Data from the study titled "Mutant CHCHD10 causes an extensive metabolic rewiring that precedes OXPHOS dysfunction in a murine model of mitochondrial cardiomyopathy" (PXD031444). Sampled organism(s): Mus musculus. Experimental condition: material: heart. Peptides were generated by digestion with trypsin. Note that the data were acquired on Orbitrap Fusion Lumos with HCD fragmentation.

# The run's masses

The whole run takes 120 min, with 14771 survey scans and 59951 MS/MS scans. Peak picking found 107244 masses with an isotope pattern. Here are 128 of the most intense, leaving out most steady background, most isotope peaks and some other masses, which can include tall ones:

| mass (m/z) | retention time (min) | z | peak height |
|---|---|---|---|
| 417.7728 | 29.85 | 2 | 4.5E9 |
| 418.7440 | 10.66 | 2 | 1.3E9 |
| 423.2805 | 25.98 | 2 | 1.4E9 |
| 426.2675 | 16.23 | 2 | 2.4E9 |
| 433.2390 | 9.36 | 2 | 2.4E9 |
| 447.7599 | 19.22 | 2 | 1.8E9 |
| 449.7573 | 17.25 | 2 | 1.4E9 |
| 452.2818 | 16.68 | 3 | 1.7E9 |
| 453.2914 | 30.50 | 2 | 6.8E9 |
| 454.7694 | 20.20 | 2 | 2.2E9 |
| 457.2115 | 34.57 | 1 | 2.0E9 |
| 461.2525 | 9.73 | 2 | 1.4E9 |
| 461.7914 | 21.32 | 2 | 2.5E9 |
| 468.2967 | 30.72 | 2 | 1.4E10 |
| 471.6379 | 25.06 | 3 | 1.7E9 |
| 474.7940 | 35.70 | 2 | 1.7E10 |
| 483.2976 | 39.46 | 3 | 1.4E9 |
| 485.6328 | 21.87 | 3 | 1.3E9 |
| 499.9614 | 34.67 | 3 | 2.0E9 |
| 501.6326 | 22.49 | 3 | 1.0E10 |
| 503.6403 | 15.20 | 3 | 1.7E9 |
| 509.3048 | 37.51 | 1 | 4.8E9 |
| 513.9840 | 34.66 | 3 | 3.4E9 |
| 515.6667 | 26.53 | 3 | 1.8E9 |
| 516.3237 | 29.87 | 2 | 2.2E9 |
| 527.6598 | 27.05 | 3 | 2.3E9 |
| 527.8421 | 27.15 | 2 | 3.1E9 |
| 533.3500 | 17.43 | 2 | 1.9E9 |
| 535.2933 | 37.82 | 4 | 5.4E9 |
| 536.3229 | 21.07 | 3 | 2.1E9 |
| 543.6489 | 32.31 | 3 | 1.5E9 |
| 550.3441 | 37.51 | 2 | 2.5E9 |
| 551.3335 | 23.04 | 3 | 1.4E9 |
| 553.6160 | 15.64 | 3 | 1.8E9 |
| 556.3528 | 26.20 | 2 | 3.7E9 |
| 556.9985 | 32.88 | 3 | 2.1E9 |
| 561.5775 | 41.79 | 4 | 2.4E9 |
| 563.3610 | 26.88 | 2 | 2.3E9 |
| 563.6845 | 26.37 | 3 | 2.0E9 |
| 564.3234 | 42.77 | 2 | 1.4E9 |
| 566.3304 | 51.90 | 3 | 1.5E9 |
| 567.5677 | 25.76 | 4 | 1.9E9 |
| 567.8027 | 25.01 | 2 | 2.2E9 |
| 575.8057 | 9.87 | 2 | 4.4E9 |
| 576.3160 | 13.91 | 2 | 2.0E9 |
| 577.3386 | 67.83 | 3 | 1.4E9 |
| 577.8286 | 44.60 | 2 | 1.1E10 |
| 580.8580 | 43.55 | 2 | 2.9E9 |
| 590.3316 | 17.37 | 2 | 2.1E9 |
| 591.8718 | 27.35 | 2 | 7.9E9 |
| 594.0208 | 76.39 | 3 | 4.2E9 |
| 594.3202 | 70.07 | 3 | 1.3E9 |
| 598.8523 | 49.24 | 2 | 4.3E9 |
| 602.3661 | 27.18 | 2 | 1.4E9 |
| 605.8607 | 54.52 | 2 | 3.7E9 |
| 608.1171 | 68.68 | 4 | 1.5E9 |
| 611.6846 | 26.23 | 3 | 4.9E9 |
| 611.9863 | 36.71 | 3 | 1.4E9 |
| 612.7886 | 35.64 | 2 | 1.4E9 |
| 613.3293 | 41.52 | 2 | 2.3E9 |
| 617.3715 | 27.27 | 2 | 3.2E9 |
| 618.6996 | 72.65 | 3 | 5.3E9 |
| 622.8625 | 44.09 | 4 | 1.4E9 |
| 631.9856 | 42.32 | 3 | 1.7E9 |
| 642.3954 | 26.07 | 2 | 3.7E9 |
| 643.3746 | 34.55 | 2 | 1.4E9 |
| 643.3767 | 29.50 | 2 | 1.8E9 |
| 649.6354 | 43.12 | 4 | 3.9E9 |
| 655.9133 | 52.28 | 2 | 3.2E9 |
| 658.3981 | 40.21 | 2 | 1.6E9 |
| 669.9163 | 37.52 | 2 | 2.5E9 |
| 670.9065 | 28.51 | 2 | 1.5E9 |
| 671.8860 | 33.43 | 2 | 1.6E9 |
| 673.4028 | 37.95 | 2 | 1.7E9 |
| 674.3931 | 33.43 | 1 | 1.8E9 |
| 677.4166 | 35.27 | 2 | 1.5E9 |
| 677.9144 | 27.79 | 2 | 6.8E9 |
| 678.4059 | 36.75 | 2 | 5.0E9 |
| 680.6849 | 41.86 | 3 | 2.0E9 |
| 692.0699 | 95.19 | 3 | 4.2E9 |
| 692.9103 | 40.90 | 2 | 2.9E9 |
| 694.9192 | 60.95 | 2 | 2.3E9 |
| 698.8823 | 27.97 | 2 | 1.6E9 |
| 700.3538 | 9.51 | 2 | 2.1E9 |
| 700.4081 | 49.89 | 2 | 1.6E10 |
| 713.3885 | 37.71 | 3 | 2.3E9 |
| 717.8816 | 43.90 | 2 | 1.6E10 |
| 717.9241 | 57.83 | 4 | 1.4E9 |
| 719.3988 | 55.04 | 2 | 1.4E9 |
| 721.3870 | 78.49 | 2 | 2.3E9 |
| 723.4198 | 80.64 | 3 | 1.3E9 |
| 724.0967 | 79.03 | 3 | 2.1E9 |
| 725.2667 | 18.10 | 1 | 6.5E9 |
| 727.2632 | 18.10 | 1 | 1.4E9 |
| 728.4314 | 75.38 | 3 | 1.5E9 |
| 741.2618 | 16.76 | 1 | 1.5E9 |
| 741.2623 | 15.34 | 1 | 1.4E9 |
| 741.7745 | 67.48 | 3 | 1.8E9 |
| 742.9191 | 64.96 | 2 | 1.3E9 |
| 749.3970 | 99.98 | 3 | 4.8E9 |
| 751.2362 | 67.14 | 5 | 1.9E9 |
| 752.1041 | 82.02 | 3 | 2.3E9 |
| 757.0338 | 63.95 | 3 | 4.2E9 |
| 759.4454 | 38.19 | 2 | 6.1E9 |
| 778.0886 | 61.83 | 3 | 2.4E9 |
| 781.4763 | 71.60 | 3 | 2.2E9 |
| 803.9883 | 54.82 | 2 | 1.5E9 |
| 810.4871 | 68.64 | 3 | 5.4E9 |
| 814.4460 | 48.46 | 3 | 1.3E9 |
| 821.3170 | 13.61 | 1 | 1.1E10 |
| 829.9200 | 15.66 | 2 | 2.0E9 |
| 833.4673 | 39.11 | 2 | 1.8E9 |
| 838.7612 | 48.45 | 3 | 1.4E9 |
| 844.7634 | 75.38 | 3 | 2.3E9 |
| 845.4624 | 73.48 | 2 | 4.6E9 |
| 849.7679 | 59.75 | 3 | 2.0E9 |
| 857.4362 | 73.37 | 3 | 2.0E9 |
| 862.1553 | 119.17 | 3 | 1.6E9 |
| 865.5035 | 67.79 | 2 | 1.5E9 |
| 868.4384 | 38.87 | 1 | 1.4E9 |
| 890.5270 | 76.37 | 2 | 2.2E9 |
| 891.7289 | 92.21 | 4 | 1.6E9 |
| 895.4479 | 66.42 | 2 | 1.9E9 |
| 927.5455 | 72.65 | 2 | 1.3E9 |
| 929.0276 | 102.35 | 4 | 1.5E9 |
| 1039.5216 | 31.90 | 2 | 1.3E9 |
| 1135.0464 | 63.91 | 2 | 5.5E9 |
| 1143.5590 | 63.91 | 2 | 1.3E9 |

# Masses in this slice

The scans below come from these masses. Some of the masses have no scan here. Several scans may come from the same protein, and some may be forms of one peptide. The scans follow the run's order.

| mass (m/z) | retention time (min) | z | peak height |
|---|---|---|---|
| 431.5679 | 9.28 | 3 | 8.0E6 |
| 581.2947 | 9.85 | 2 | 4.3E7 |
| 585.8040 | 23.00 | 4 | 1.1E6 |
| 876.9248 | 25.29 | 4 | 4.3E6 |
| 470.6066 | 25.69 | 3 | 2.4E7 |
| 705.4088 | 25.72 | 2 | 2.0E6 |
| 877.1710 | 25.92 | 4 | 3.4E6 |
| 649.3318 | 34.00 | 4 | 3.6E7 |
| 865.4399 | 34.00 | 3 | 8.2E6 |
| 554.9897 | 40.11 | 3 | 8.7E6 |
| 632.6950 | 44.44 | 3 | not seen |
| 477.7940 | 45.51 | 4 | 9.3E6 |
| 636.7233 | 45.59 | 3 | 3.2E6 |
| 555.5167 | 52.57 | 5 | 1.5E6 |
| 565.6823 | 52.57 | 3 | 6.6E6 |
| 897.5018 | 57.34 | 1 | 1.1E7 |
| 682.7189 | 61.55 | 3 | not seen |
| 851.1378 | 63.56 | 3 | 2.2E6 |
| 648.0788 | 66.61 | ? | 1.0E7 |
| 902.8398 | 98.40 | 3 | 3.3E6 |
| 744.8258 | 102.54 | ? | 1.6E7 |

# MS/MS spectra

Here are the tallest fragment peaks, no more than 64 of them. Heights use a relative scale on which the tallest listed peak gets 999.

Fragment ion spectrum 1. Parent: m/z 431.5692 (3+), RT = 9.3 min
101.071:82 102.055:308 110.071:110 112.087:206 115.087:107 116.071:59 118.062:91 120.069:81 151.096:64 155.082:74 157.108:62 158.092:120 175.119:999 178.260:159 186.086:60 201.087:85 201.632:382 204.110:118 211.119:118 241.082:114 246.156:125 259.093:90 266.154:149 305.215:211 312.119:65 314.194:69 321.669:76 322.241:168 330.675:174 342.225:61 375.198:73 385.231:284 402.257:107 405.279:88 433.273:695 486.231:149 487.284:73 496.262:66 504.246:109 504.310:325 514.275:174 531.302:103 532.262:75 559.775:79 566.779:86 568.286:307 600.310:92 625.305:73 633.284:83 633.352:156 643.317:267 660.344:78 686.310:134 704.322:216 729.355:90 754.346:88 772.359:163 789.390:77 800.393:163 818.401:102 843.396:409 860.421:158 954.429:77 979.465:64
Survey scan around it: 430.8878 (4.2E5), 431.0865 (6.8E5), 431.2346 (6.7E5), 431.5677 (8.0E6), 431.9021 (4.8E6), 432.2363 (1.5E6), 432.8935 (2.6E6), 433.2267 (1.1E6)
Suggested sequence: [TMTpro]-QAEEEARR 0.99
Fragment annotation: y1 = 175.119, b1 = 433.273, y7-17 = 843.396, y3^2 = 201.632, b2 = 504.310, Imm-E = 102.055, y3-17 = 385.231, y5-17 = 643.317, tag ion = 305.215, Imm-R-17 = 112.087, y4-17 = 514.275, y5^2 = 330.675, y6-17 = 772.359, y7 = 860.421, b3 = 633.352, EEAR internal = 486.231, y4^2 = 266.154, y1-17 = 158.092, EE-18 internal = 241.082, y3 = 402.257, y4 = 531.302, EE internal = 259.093, a1 = 405.279, AE internal = 201.087, Imm-Q = 101.071, y5 = 660.344, y6 = 789.390, y5-18^2 = 321.669, b2-17 = 487.284, y2-17 = 314.194, y1-18 = 157.108

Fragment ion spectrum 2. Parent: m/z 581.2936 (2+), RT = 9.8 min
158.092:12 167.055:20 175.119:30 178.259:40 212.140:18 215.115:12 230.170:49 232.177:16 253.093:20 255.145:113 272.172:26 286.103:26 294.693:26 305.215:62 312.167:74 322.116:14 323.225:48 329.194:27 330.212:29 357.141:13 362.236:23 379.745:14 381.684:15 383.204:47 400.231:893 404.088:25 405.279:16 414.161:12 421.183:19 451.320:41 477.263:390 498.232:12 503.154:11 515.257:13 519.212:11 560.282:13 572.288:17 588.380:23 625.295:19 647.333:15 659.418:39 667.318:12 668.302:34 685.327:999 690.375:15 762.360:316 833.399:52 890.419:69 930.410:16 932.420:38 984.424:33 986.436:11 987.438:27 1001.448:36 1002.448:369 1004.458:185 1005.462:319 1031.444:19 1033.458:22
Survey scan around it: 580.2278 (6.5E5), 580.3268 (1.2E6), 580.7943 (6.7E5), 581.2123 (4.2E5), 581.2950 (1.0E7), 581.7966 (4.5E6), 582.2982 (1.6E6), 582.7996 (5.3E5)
Suggested sequence: [TMTpro]-GDP[Oxidation]GDAGPR 0.75
Fragment annotation: y7 = 685.327, y4 = 400.231, b2 = 477.263, b5 = 762.360, y2-17 = 255.145, y3-17 = 312.167, b7 = 890.419, tag ion = 305.215, b6 = 833.399, y4-17 = 383.204, y7-17 = 668.302, y1 = 175.119, y3 = 329.194, y2 = 272.172, DP[Oxidation]G internal = 286.103, b1 = 362.236, b4 = 647.333, P[Oxidation]GDA internal = 357.141, y5 = 515.257, y7-18 = 667.318, y1-17 = 158.092, y5-17 = 498.232, P[Oxidation]GDAG internal = 414.161

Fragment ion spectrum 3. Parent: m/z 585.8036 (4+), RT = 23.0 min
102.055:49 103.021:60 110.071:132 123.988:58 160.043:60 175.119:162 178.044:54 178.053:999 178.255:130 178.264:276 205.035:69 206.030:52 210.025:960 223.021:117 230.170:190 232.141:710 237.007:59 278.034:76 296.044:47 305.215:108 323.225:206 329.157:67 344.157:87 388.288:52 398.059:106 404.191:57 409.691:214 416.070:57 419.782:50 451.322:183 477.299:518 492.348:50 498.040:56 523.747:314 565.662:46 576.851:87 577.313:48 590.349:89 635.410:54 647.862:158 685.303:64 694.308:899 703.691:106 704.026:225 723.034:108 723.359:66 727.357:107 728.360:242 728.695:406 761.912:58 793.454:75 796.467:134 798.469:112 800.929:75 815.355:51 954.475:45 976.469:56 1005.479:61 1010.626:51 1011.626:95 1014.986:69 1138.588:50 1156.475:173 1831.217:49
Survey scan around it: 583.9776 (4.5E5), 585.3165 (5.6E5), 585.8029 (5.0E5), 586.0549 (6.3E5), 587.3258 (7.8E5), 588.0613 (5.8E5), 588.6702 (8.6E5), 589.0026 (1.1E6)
Suggested sequence: [TMTpro]-TK[TMTpro]DPEDLDREEGN[Deamidated]GR 0.98
Fragment annotation: y12^2 = 694.308, y2 = 232.141, b3^2 = 477.299, y9^2 = 523.747, b13^3+i = 704.026, y7^2 = 409.691, y1 = 175.119, b6^2 = 647.862, tag ion = 305.215, b13^3 = 703.691, b5^2 = 590.349, y3-18 = 329.157, y12-18^2 = 685.303, b8^2 = 761.912, y4 = 404.191, b2^2 = 419.782, Imm-E = 102.055

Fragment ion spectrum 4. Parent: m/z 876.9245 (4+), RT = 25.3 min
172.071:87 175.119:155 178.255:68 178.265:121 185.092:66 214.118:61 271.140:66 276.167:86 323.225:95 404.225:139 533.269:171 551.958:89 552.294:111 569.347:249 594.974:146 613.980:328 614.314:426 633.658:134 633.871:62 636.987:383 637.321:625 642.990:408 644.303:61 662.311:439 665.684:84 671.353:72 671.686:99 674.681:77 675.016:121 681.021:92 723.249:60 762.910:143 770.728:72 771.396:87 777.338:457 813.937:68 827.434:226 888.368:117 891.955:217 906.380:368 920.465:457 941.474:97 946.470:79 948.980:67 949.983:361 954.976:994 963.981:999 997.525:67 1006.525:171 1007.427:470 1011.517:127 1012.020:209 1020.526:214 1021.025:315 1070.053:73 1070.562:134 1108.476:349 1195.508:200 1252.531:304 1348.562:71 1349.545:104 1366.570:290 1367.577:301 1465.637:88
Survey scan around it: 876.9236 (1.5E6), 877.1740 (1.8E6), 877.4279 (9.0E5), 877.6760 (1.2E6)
Suggested sequence: [TMTpro]-K[TMTpro]REDEEEEEGSIVNGSTTEDEEQTR 0.99
Fragment annotation: b11^2 = 963.981, b11-18^2 = 954.976, y8 = 1007.427, y6 = 777.338, b10^2 = 920.465, y5 = 662.311, b10^3+i = 614.314, b11^3 = 642.990, y7 = 906.380, y9 = 1108.476, b10^3 = 613.980, b12^2+i = 1021.025, y11 = 1252.531, y12+i = 1367.577, y12 = 1366.570, b4^2 = 569.347, b8^2 = 827.434, b9^2 = 891.955, b12^2 = 1020.526, b12-18^2+i = 1012.020, y10 = 1195.508, y4 = 533.269, y1 = 175.119, b9^3 = 594.974, b7^2 = 762.910, y3 = 404.225, b13^2+i = 1070.562, b12-18^2 = 1011.517, y7-18 = 888.368, b8^3+i = 552.294, y12-17 = 1349.545, b8^3 = 551.958, y13 = 1465.637, NG internal = 172.071, y2 = 276.167, b13^2 = 1070.053, b15^3 = 770.728, y12-18 = 1348.562, VNG internal = 271.140, b5^2 = 633.871, y5-18 = 644.303, VN internal = 214.118

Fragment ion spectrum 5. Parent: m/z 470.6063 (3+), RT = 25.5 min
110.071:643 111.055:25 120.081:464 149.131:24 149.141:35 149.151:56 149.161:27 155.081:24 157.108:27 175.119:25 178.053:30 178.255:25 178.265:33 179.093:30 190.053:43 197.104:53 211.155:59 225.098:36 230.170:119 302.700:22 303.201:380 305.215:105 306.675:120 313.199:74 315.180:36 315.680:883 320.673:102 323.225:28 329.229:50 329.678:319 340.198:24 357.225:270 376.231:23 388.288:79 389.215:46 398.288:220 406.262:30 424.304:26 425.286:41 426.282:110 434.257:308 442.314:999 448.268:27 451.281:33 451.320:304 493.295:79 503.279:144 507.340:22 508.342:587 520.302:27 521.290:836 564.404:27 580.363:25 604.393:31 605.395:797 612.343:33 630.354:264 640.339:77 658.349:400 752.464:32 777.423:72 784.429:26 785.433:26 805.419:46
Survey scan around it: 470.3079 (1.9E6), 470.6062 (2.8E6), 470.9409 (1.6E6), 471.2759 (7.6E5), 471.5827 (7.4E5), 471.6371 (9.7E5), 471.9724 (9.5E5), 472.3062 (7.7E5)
Suggested sequence: [TMTpro]-ESHFPGK[TMTpro] 0.99
Fragment annotation: b2 = 521.290, y3 = 605.395, Imm-H = 110.071, y2 = 508.342, Imm-F = 120.081, b3 = 658.349, y3^2 = 303.201, b3^2 = 329.678, b1 = 434.257, y1 = 451.320, a3 = 630.354, b2-18 = 503.279, tag ion = 305.215, b3-18^2 = 320.673, a2 = 493.295, b3-18 = 640.339, a4 = 777.423, SH-28 internal = 197.104, b4 = 805.419, SH internal = 225.098, y4 = 752.464, a1 = 406.262, PG internal = 155.081

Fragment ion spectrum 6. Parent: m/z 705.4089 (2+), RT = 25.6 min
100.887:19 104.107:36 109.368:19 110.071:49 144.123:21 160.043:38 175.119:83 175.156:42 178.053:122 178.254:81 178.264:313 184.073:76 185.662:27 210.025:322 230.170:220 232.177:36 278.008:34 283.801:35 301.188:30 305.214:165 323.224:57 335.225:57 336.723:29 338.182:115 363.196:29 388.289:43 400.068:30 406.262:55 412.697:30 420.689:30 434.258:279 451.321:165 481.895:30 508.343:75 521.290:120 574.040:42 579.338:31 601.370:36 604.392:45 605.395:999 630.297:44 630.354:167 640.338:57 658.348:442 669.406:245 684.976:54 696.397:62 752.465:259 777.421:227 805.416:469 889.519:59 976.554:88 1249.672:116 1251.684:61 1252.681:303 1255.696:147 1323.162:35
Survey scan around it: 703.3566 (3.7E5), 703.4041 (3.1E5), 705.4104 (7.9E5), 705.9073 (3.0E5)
The same neutral mass as scan 5, in a different charge state and at about the same time. The peaks in common include scan 5's b1, b2, b3, b4, y1, y2, y3 and y4.
Suggested sequence: [TMTpro]-ESHFPGK[TMTpro] 0.99
Fragment annotation: y3 = 605.395, b4 = 805.416, b3 = 658.348, b1 = 434.258, y4 = 752.465, a4 = 777.421, a3 = 630.354, tag ion = 305.214, y1 = 451.321, b2 = 521.290, y6 = 976.554, y2 = 508.343, p-18^2 = 696.397, y5 = 889.519, b3-18 = 640.338, a1 = 406.262, Imm-H = 110.071

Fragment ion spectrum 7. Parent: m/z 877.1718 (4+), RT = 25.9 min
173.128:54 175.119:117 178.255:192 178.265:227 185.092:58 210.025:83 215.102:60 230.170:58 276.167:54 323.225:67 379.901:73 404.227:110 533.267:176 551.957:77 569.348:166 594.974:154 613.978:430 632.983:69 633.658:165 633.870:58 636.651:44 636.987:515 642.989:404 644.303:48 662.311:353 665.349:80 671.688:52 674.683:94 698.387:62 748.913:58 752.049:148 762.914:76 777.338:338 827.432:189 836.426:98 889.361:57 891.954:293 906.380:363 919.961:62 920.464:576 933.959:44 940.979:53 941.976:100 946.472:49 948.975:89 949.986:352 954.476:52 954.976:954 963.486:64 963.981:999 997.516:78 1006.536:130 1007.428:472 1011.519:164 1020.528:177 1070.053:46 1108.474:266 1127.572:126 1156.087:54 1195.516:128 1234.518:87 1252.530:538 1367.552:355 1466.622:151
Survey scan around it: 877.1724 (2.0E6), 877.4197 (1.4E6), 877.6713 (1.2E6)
Against scan 4, this peptide measures about 0.99 Da heavier. Shared peaks include that scan's y4, y5, y6, y7, y8, y9, y10 and y11. Moved by the same mass: that scan's y12 to 1367.552, y13 to 1466.622.
Suggested sequence: [TMTpro]-K[TMTpro]REDEEEEEGSIVN[Deamidated]GSTTEDEEQTR 0.99
Fragment annotation: b11^2 = 963.981, b11-18^2 = 954.976, b10^2 = 920.464, y11 = 1252.530, y8 = 1007.428, b10^3 = 613.978, b11^3 = 642.989, y7 = 906.380, y12 = 1367.552, y5 = 662.311, y6 = 777.338, b9^2 = 891.954, y9 = 1108.474, b8^2 = 827.432, b12^2 = 1020.528, y4 = 533.267, b4^2 = 569.348, b12-18^2 = 1011.519, b9^3 = 594.974, y13 = 1466.622, b14^3 = 752.049, y10 = 1195.516, b14^2 = 1127.572, y1 = 175.119, y3 = 404.227, y11-18 = 1234.518, b8^3 = 551.957, b7^2 = 762.914, b4^3 = 379.901, b6^2 = 698.387, VN[Deamidated] internal = 215.102, b5^2 = 633.870, y7-17 = 889.361, b15^2 = 1156.087, y2 = 276.167, y5-18 = 644.303, b13^2 = 1070.053

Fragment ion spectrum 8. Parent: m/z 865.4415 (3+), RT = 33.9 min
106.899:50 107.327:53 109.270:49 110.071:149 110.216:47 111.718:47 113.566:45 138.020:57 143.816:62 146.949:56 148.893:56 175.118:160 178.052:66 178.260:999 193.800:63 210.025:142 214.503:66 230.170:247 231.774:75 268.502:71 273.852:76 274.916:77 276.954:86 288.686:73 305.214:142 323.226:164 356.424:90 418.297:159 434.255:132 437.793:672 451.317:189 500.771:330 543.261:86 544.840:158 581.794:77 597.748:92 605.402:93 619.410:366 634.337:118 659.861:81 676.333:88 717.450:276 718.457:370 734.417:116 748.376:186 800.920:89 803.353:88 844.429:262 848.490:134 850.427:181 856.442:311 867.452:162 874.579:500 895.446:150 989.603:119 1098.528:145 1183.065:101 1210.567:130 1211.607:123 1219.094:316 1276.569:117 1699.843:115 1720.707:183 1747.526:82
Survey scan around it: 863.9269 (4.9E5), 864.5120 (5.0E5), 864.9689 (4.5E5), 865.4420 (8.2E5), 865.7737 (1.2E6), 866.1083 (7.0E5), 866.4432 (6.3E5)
Suggested sequence: [TMTpro]-EAENFHEDDDVDVRPAK[TMTpro] 0.99
Fragment annotation: y5^2 = 437.793, y5 = 874.579, y3 = 619.410, y1 = 451.317, b4 = 748.376, b12 = 1720.707, y12^2 = 850.427, a5 = 867.452, y7^2 = 544.840, b5 = 895.446, Imm-H = 110.071, tag ion = 305.214, b1 = 434.255, y6 = 989.603, b3 = 634.337, b8 = 1276.569, y12 = 1699.843, b11^2 = 803.353, y9^2 = 659.861

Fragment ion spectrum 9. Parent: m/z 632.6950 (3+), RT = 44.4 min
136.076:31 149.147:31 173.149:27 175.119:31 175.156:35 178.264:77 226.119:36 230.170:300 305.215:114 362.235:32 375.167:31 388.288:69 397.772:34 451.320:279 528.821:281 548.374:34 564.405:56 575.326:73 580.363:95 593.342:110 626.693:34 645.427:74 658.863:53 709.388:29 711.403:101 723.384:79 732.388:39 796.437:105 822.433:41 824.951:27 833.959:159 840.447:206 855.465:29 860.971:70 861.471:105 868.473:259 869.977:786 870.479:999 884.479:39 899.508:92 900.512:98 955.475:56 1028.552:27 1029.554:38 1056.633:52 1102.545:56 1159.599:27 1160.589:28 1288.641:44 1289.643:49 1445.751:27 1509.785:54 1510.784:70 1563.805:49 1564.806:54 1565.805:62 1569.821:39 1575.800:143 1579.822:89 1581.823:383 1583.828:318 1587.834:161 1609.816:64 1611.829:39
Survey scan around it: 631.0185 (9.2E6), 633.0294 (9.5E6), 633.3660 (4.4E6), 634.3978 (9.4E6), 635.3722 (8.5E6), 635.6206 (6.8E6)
Suggested sequence: [TMTpro]-GK[TMTpro]FDEMEK[TMTpro] 0.99
Fragment annotation: b4^2 = 528.821, y1 = 451.320, y4 = 840.447, tag ion = 305.215, b5^2 = 593.342, y3 = 711.403, y2 = 580.363, b7^2 = 723.384, y6 = 1102.545, y5 = 955.475, b6^2 = 658.863, b4 = 1056.633, y4-18 = 822.433, b2^2 = 397.772, p-18^3 = 626.693, b1 = 362.235, b7 = 1445.751

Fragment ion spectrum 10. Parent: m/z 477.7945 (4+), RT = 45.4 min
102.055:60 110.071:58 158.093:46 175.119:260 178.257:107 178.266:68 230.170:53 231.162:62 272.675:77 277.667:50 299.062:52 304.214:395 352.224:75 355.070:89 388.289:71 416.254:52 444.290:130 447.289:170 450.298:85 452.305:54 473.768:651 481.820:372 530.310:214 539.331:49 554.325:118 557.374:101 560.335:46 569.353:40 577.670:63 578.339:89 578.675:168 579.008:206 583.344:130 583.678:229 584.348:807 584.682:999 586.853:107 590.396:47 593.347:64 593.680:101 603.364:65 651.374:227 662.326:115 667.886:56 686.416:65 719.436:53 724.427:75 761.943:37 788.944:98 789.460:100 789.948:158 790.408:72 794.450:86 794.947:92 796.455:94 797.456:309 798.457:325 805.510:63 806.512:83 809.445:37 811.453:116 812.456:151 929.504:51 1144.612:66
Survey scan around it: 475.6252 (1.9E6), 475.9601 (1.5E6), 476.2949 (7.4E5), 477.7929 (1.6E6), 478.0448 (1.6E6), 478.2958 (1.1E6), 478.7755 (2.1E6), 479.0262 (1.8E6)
Suggested sequence: [TMTpro]-RIEQDLLEK[TMTpro]R 0.99
Fragment annotation: b5^2 = 473.768, y2^2 = 304.214, y5^2 = 481.820, y1 = 175.119, b8^2 = 651.374, b6^2 = 530.310, b7^2 = 586.853, b2-17 = 557.374, b7-17^2 = 578.339, y9^2 = 724.427, b3^2 = 352.224, y7^2 = 603.364, b3-17 = 686.416, b1^2 = 231.162, Imm-E = 102.055, y8^2 = 667.886, y3-17 = 719.436, b4^2 = 416.254, b5-17 = 929.504, y6^2 = 539.331, y2-17 = 590.396, y1-17 = 158.093

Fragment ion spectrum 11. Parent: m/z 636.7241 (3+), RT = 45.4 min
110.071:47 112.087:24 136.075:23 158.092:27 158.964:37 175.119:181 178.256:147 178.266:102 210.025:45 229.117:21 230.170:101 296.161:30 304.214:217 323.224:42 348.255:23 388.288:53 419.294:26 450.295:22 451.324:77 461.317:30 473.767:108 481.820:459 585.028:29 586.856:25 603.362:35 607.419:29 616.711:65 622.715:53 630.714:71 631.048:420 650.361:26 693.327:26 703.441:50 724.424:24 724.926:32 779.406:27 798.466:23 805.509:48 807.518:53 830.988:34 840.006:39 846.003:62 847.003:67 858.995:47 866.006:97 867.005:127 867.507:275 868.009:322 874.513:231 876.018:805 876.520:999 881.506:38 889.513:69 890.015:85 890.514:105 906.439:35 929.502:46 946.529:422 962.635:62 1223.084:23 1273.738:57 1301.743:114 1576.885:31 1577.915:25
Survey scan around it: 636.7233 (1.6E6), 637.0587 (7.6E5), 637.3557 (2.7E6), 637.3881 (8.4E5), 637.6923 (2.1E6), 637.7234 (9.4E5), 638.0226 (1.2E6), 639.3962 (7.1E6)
The same neutral mass as scan 10, in a different charge state and at about the same time. The peaks in common include scan 10's b5^2, b7^2, y1, y2^2, y5^2, y7^2 and y9^2.
Suggested sequence: [TMTpro]-RIEQDLLEK[TMTpro]R 0.99
Fragment annotation: y5^2 = 481.820, b5 = 946.529, p-17^3 = 631.048, y2^2 = 304.214, y1 = 175.119, b8 = 1301.743, b5^2 = 473.767, p-18^3 = 630.714, y5 = 962.635, a8 = 1273.738, b3 = 703.441, b5-17 = 929.502, y7^2 = 603.362, y9^2+i = 724.926, b1 = 461.317, y2 = 607.419, y1-17 = 158.092, b7^2 = 586.856, Imm-R-17 = 112.087, y9^2 = 724.424

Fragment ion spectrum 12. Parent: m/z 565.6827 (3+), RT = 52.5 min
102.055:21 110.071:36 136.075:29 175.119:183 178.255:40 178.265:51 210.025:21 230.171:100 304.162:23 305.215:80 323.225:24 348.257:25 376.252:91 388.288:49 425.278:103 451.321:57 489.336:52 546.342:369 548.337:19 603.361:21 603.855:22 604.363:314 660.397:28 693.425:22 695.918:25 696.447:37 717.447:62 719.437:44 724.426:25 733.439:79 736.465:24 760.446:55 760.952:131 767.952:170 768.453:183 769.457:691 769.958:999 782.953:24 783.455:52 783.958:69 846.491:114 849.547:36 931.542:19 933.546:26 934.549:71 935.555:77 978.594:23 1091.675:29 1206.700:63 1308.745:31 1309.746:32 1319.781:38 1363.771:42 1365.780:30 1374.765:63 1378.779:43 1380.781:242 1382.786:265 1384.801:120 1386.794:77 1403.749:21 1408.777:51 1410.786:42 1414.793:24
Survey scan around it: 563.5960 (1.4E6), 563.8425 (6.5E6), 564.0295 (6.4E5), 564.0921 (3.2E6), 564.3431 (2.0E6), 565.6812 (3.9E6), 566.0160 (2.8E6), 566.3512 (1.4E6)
Suggested sequence: [TMTpro]-AIDLEIK[TMTpro]ER 0.99
Fragment annotation: y6^2 = 546.342, b3 = 604.363, y1 = 175.119, b5 = 846.491, y4^2 = 425.278, b1 = 376.252, tag ion = 305.215, y7 = 1206.700, b4 = 717.447, b2 = 489.336, y3-17 = 719.437, y8 = 1319.781, b7^2 = 696.447, y4 = 849.547, y6 = 1091.675, y8^2 = 660.397, a1 = 348.257, y3 = 736.465, y5 = 978.594, y2 = 304.162, y7^2 = 603.855, Imm-E = 102.055

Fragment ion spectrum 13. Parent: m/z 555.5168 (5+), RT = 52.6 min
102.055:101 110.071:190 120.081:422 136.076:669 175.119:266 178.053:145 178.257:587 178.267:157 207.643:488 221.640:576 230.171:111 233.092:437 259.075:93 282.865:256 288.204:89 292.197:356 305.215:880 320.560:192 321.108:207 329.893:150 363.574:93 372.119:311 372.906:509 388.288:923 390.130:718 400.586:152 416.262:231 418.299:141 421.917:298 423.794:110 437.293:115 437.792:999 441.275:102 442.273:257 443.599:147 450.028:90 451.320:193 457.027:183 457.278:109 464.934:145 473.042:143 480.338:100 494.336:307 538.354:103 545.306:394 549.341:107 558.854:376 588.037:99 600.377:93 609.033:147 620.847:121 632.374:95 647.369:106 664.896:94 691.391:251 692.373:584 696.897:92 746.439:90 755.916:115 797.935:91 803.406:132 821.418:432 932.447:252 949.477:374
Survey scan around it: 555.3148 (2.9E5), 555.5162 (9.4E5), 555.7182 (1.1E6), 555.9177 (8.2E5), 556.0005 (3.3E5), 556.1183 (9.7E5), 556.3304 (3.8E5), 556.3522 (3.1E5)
Suggested sequence: [TMTpro]-HK[TMTpro]LEM[Oxidation]EK[TMTpro]QEFEQLR 0.99
Fragment annotation: b2^2 = 437.792, tag ion = 305.215, y5 = 692.373, b1^2 = 221.640, b4^3 = 372.906, y6 = 821.418, Imm-F = 120.081, y4 = 545.306, b4^2 = 558.854, y7 = 949.477, b2^3 = 292.197, b3^2 = 494.336, b5^3 = 421.917, y1 = 175.119, b1 = 442.273, y7-17 = 932.447, y8^2 = 691.391, y3 = 416.262, Imm-H = 110.071, b3^3 = 329.893, b7^3 = 609.033, b6^3 = 464.934, y6-18 = 803.406, y9^2 = 755.916, Imm-E = 102.055, b5^2 = 632.374, b6^2 = 696.897, y2 = 288.204

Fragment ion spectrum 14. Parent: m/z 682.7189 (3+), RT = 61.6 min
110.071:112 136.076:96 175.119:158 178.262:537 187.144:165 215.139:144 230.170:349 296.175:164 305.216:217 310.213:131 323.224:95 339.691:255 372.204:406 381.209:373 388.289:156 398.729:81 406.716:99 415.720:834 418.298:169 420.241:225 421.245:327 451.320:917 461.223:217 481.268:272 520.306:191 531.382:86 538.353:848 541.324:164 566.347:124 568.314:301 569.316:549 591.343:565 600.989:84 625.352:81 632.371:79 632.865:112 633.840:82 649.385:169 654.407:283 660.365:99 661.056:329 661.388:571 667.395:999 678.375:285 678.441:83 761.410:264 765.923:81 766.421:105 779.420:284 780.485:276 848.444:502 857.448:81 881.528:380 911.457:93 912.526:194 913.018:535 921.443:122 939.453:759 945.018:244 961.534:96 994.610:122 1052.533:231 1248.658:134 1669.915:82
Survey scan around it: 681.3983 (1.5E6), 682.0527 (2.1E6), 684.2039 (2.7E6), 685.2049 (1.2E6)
Suggested sequence: [TMTpro]-GSAASTC[Carbamidomethyl]ILTIESK[TMTpro] 0.99
Fragment annotation: y3 = 667.395, y1 = 451.320, y2 = 538.353, b7 = 939.453, b4 = 591.343, y5 = 881.528, b5 = 678.375, b6 = 779.420, y4 = 780.485, b6-18 = 761.410, b8 = 1052.533, tag ion = 305.216, b3 = 520.306, y3-18 = 649.385, b10-18 = 1248.658, y6 = 994.610, b7-18 = 921.443, b5-18 = 660.365, a7 = 911.457

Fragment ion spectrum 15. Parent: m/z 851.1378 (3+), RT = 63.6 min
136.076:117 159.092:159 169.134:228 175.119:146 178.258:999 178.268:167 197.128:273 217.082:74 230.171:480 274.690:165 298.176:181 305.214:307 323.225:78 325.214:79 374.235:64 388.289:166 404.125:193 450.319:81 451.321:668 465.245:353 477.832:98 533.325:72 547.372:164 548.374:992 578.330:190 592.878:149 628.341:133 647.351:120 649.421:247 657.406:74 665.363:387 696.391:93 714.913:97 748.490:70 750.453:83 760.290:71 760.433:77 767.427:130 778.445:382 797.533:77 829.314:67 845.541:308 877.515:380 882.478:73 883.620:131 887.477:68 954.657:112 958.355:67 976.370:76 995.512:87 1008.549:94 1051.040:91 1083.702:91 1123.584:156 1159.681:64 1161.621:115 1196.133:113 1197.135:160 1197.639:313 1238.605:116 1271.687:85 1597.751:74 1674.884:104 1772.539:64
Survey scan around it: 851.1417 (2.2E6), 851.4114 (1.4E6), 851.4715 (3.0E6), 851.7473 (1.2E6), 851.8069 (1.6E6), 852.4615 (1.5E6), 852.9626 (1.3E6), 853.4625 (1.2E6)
Suggested sequence: [TMTpro]-C[Carbamidomethyl]LSLVMDDETEAK[TMTpro]K[TMTpro] 0.99
Fragment annotation: y1 = 451.321, b3 = 665.363, b4 = 778.445, b5 = 877.515, b1 = 465.245, tag ion = 305.214, b2 = 578.330, b7 = 1123.584, y5^2 = 592.878, y2 = 883.620, b3-18 = 647.351, b8 = 1238.605, y3 = 954.657, y9 = 1674.884, y3^2 = 477.832, y7^2 = 714.913, b6 = 1008.549, y13^3 = 696.391, b13^2 = 1051.040, y4 = 1083.702, a4 = 750.453, b4-18 = 760.433, y6^2 = 657.406, b11 = 1597.751, y10^2 = 887.477

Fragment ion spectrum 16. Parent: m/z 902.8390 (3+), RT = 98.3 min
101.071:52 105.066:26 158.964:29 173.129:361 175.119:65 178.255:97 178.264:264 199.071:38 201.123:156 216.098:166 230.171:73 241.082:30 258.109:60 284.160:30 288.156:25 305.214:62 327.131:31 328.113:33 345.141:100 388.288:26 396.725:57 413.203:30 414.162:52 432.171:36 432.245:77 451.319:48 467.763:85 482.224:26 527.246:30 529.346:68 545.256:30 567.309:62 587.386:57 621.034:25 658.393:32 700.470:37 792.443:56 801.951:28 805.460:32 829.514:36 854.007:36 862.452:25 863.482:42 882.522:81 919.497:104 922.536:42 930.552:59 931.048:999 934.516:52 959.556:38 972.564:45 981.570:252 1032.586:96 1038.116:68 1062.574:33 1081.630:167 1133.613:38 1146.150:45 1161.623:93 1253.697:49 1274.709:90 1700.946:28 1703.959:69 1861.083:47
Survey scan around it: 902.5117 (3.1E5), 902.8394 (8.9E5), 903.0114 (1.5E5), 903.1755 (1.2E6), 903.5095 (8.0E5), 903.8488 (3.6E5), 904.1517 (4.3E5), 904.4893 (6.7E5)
Suggested sequence: TVSQESLTPGK[TMTpro]LEINFEQLLR 0.99
Fragment annotation: y13^2 = 931.048, a2 = 173.129, y14^2 = 981.570, y16^2 = 1081.630, SQ internal = 216.098, b2 = 201.123, y7 = 919.497, SQE internal = 345.141, y8 = 1032.586, y9 = 1161.623, y10 = 1274.709, y12^2 = 882.522, y4 = 529.346, y15^2 = 1038.116, y1 = 175.119, tag ion = 305.214, QE internal = 258.109, PGK[TMTpro] internal = 587.386, Imm-Q = 101.071, y19^2 = 1253.697, y13 = 1861.083, y14-18^2 = 972.564, y17^2 = 1146.150, y13-17^2 = 922.536, PGK[TMTpro]L internal = 700.470, y11^2 = 854.007, SQES internal = 432.171, PGK[TMTpro]LE internal = 829.514, y6 = 805.460, y5 = 658.393, SQE-18 internal = 327.131, b5 = 545.256, b5-18 = 527.246, b3 = 288.156

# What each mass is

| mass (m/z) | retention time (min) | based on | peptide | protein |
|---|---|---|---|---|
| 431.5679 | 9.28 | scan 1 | [TMTpro]-QAEEEARR | Nexn |
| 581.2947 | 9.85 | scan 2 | [TMTpro]-GDP[Oxidation]GDAGPR (uncertain) | Col6a2, if the peptide is right |
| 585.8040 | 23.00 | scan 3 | [TMTpro]-TK[TMTpro]DPEDLDREEGN[Deamidated]GR | Nexn |
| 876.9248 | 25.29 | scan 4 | [TMTpro]-K[TMTpro]REDEEEEEGSIVNGSTTEDEEQTR | Nexn |
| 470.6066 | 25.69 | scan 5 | [TMTpro]-ESHFPGK[TMTpro] | Nexn |
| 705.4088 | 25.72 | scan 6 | [TMTpro]-ESHFPGK[TMTpro] | Nexn |
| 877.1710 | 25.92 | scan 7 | [TMTpro]-K[TMTpro]REDEEEEEGSIVN[Deamidated]GSTTEDEEQTR | Nexn |
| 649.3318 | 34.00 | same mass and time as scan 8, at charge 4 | [TMTpro]-EAENFHEDDDVDVRPAK[TMTpro] | Nexn |
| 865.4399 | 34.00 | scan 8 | [TMTpro]-EAENFHEDDDVDVRPAK[TMTpro] | Nexn |
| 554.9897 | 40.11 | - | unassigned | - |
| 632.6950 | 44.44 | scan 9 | [TMTpro]-GK[TMTpro]FDEMEK[TMTpro] | Nexn |
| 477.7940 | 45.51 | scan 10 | [TMTpro]-RIEQDLLEK[TMTpro]R | Nexn |
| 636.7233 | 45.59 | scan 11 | [TMTpro]-RIEQDLLEK[TMTpro]R | Nexn |
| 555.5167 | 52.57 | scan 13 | [TMTpro]-HK[TMTpro]LEM[Oxidation]EK[TMTpro]QEFEQLR | Nexn |
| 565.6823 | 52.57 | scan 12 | [TMTpro]-AIDLEIK[TMTpro]ER | Nexn |
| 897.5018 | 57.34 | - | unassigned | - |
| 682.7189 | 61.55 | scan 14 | [TMTpro]-GSAASTC[Carbamidomethyl]ILTIESK[TMTpro] | a variant or close relative of Nexn |
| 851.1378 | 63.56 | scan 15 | [TMTpro]-C[Carbamidomethyl]LSLVMDDETEAK[TMTpro]K[TMTpro] | Nexn |
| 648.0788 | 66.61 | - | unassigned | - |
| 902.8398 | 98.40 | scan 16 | TVSQESLTPGK[TMTpro]LEINFEQLLR | Nexn |
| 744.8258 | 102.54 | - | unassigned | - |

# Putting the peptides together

- Scans 1, 3, 4, 5, 6, 7, 8, 9, 10, 11, 12, 13, 14, 15 and 16: 12 peptides of Nexilin (Nexn, Q7TPW1) or of its close relatives.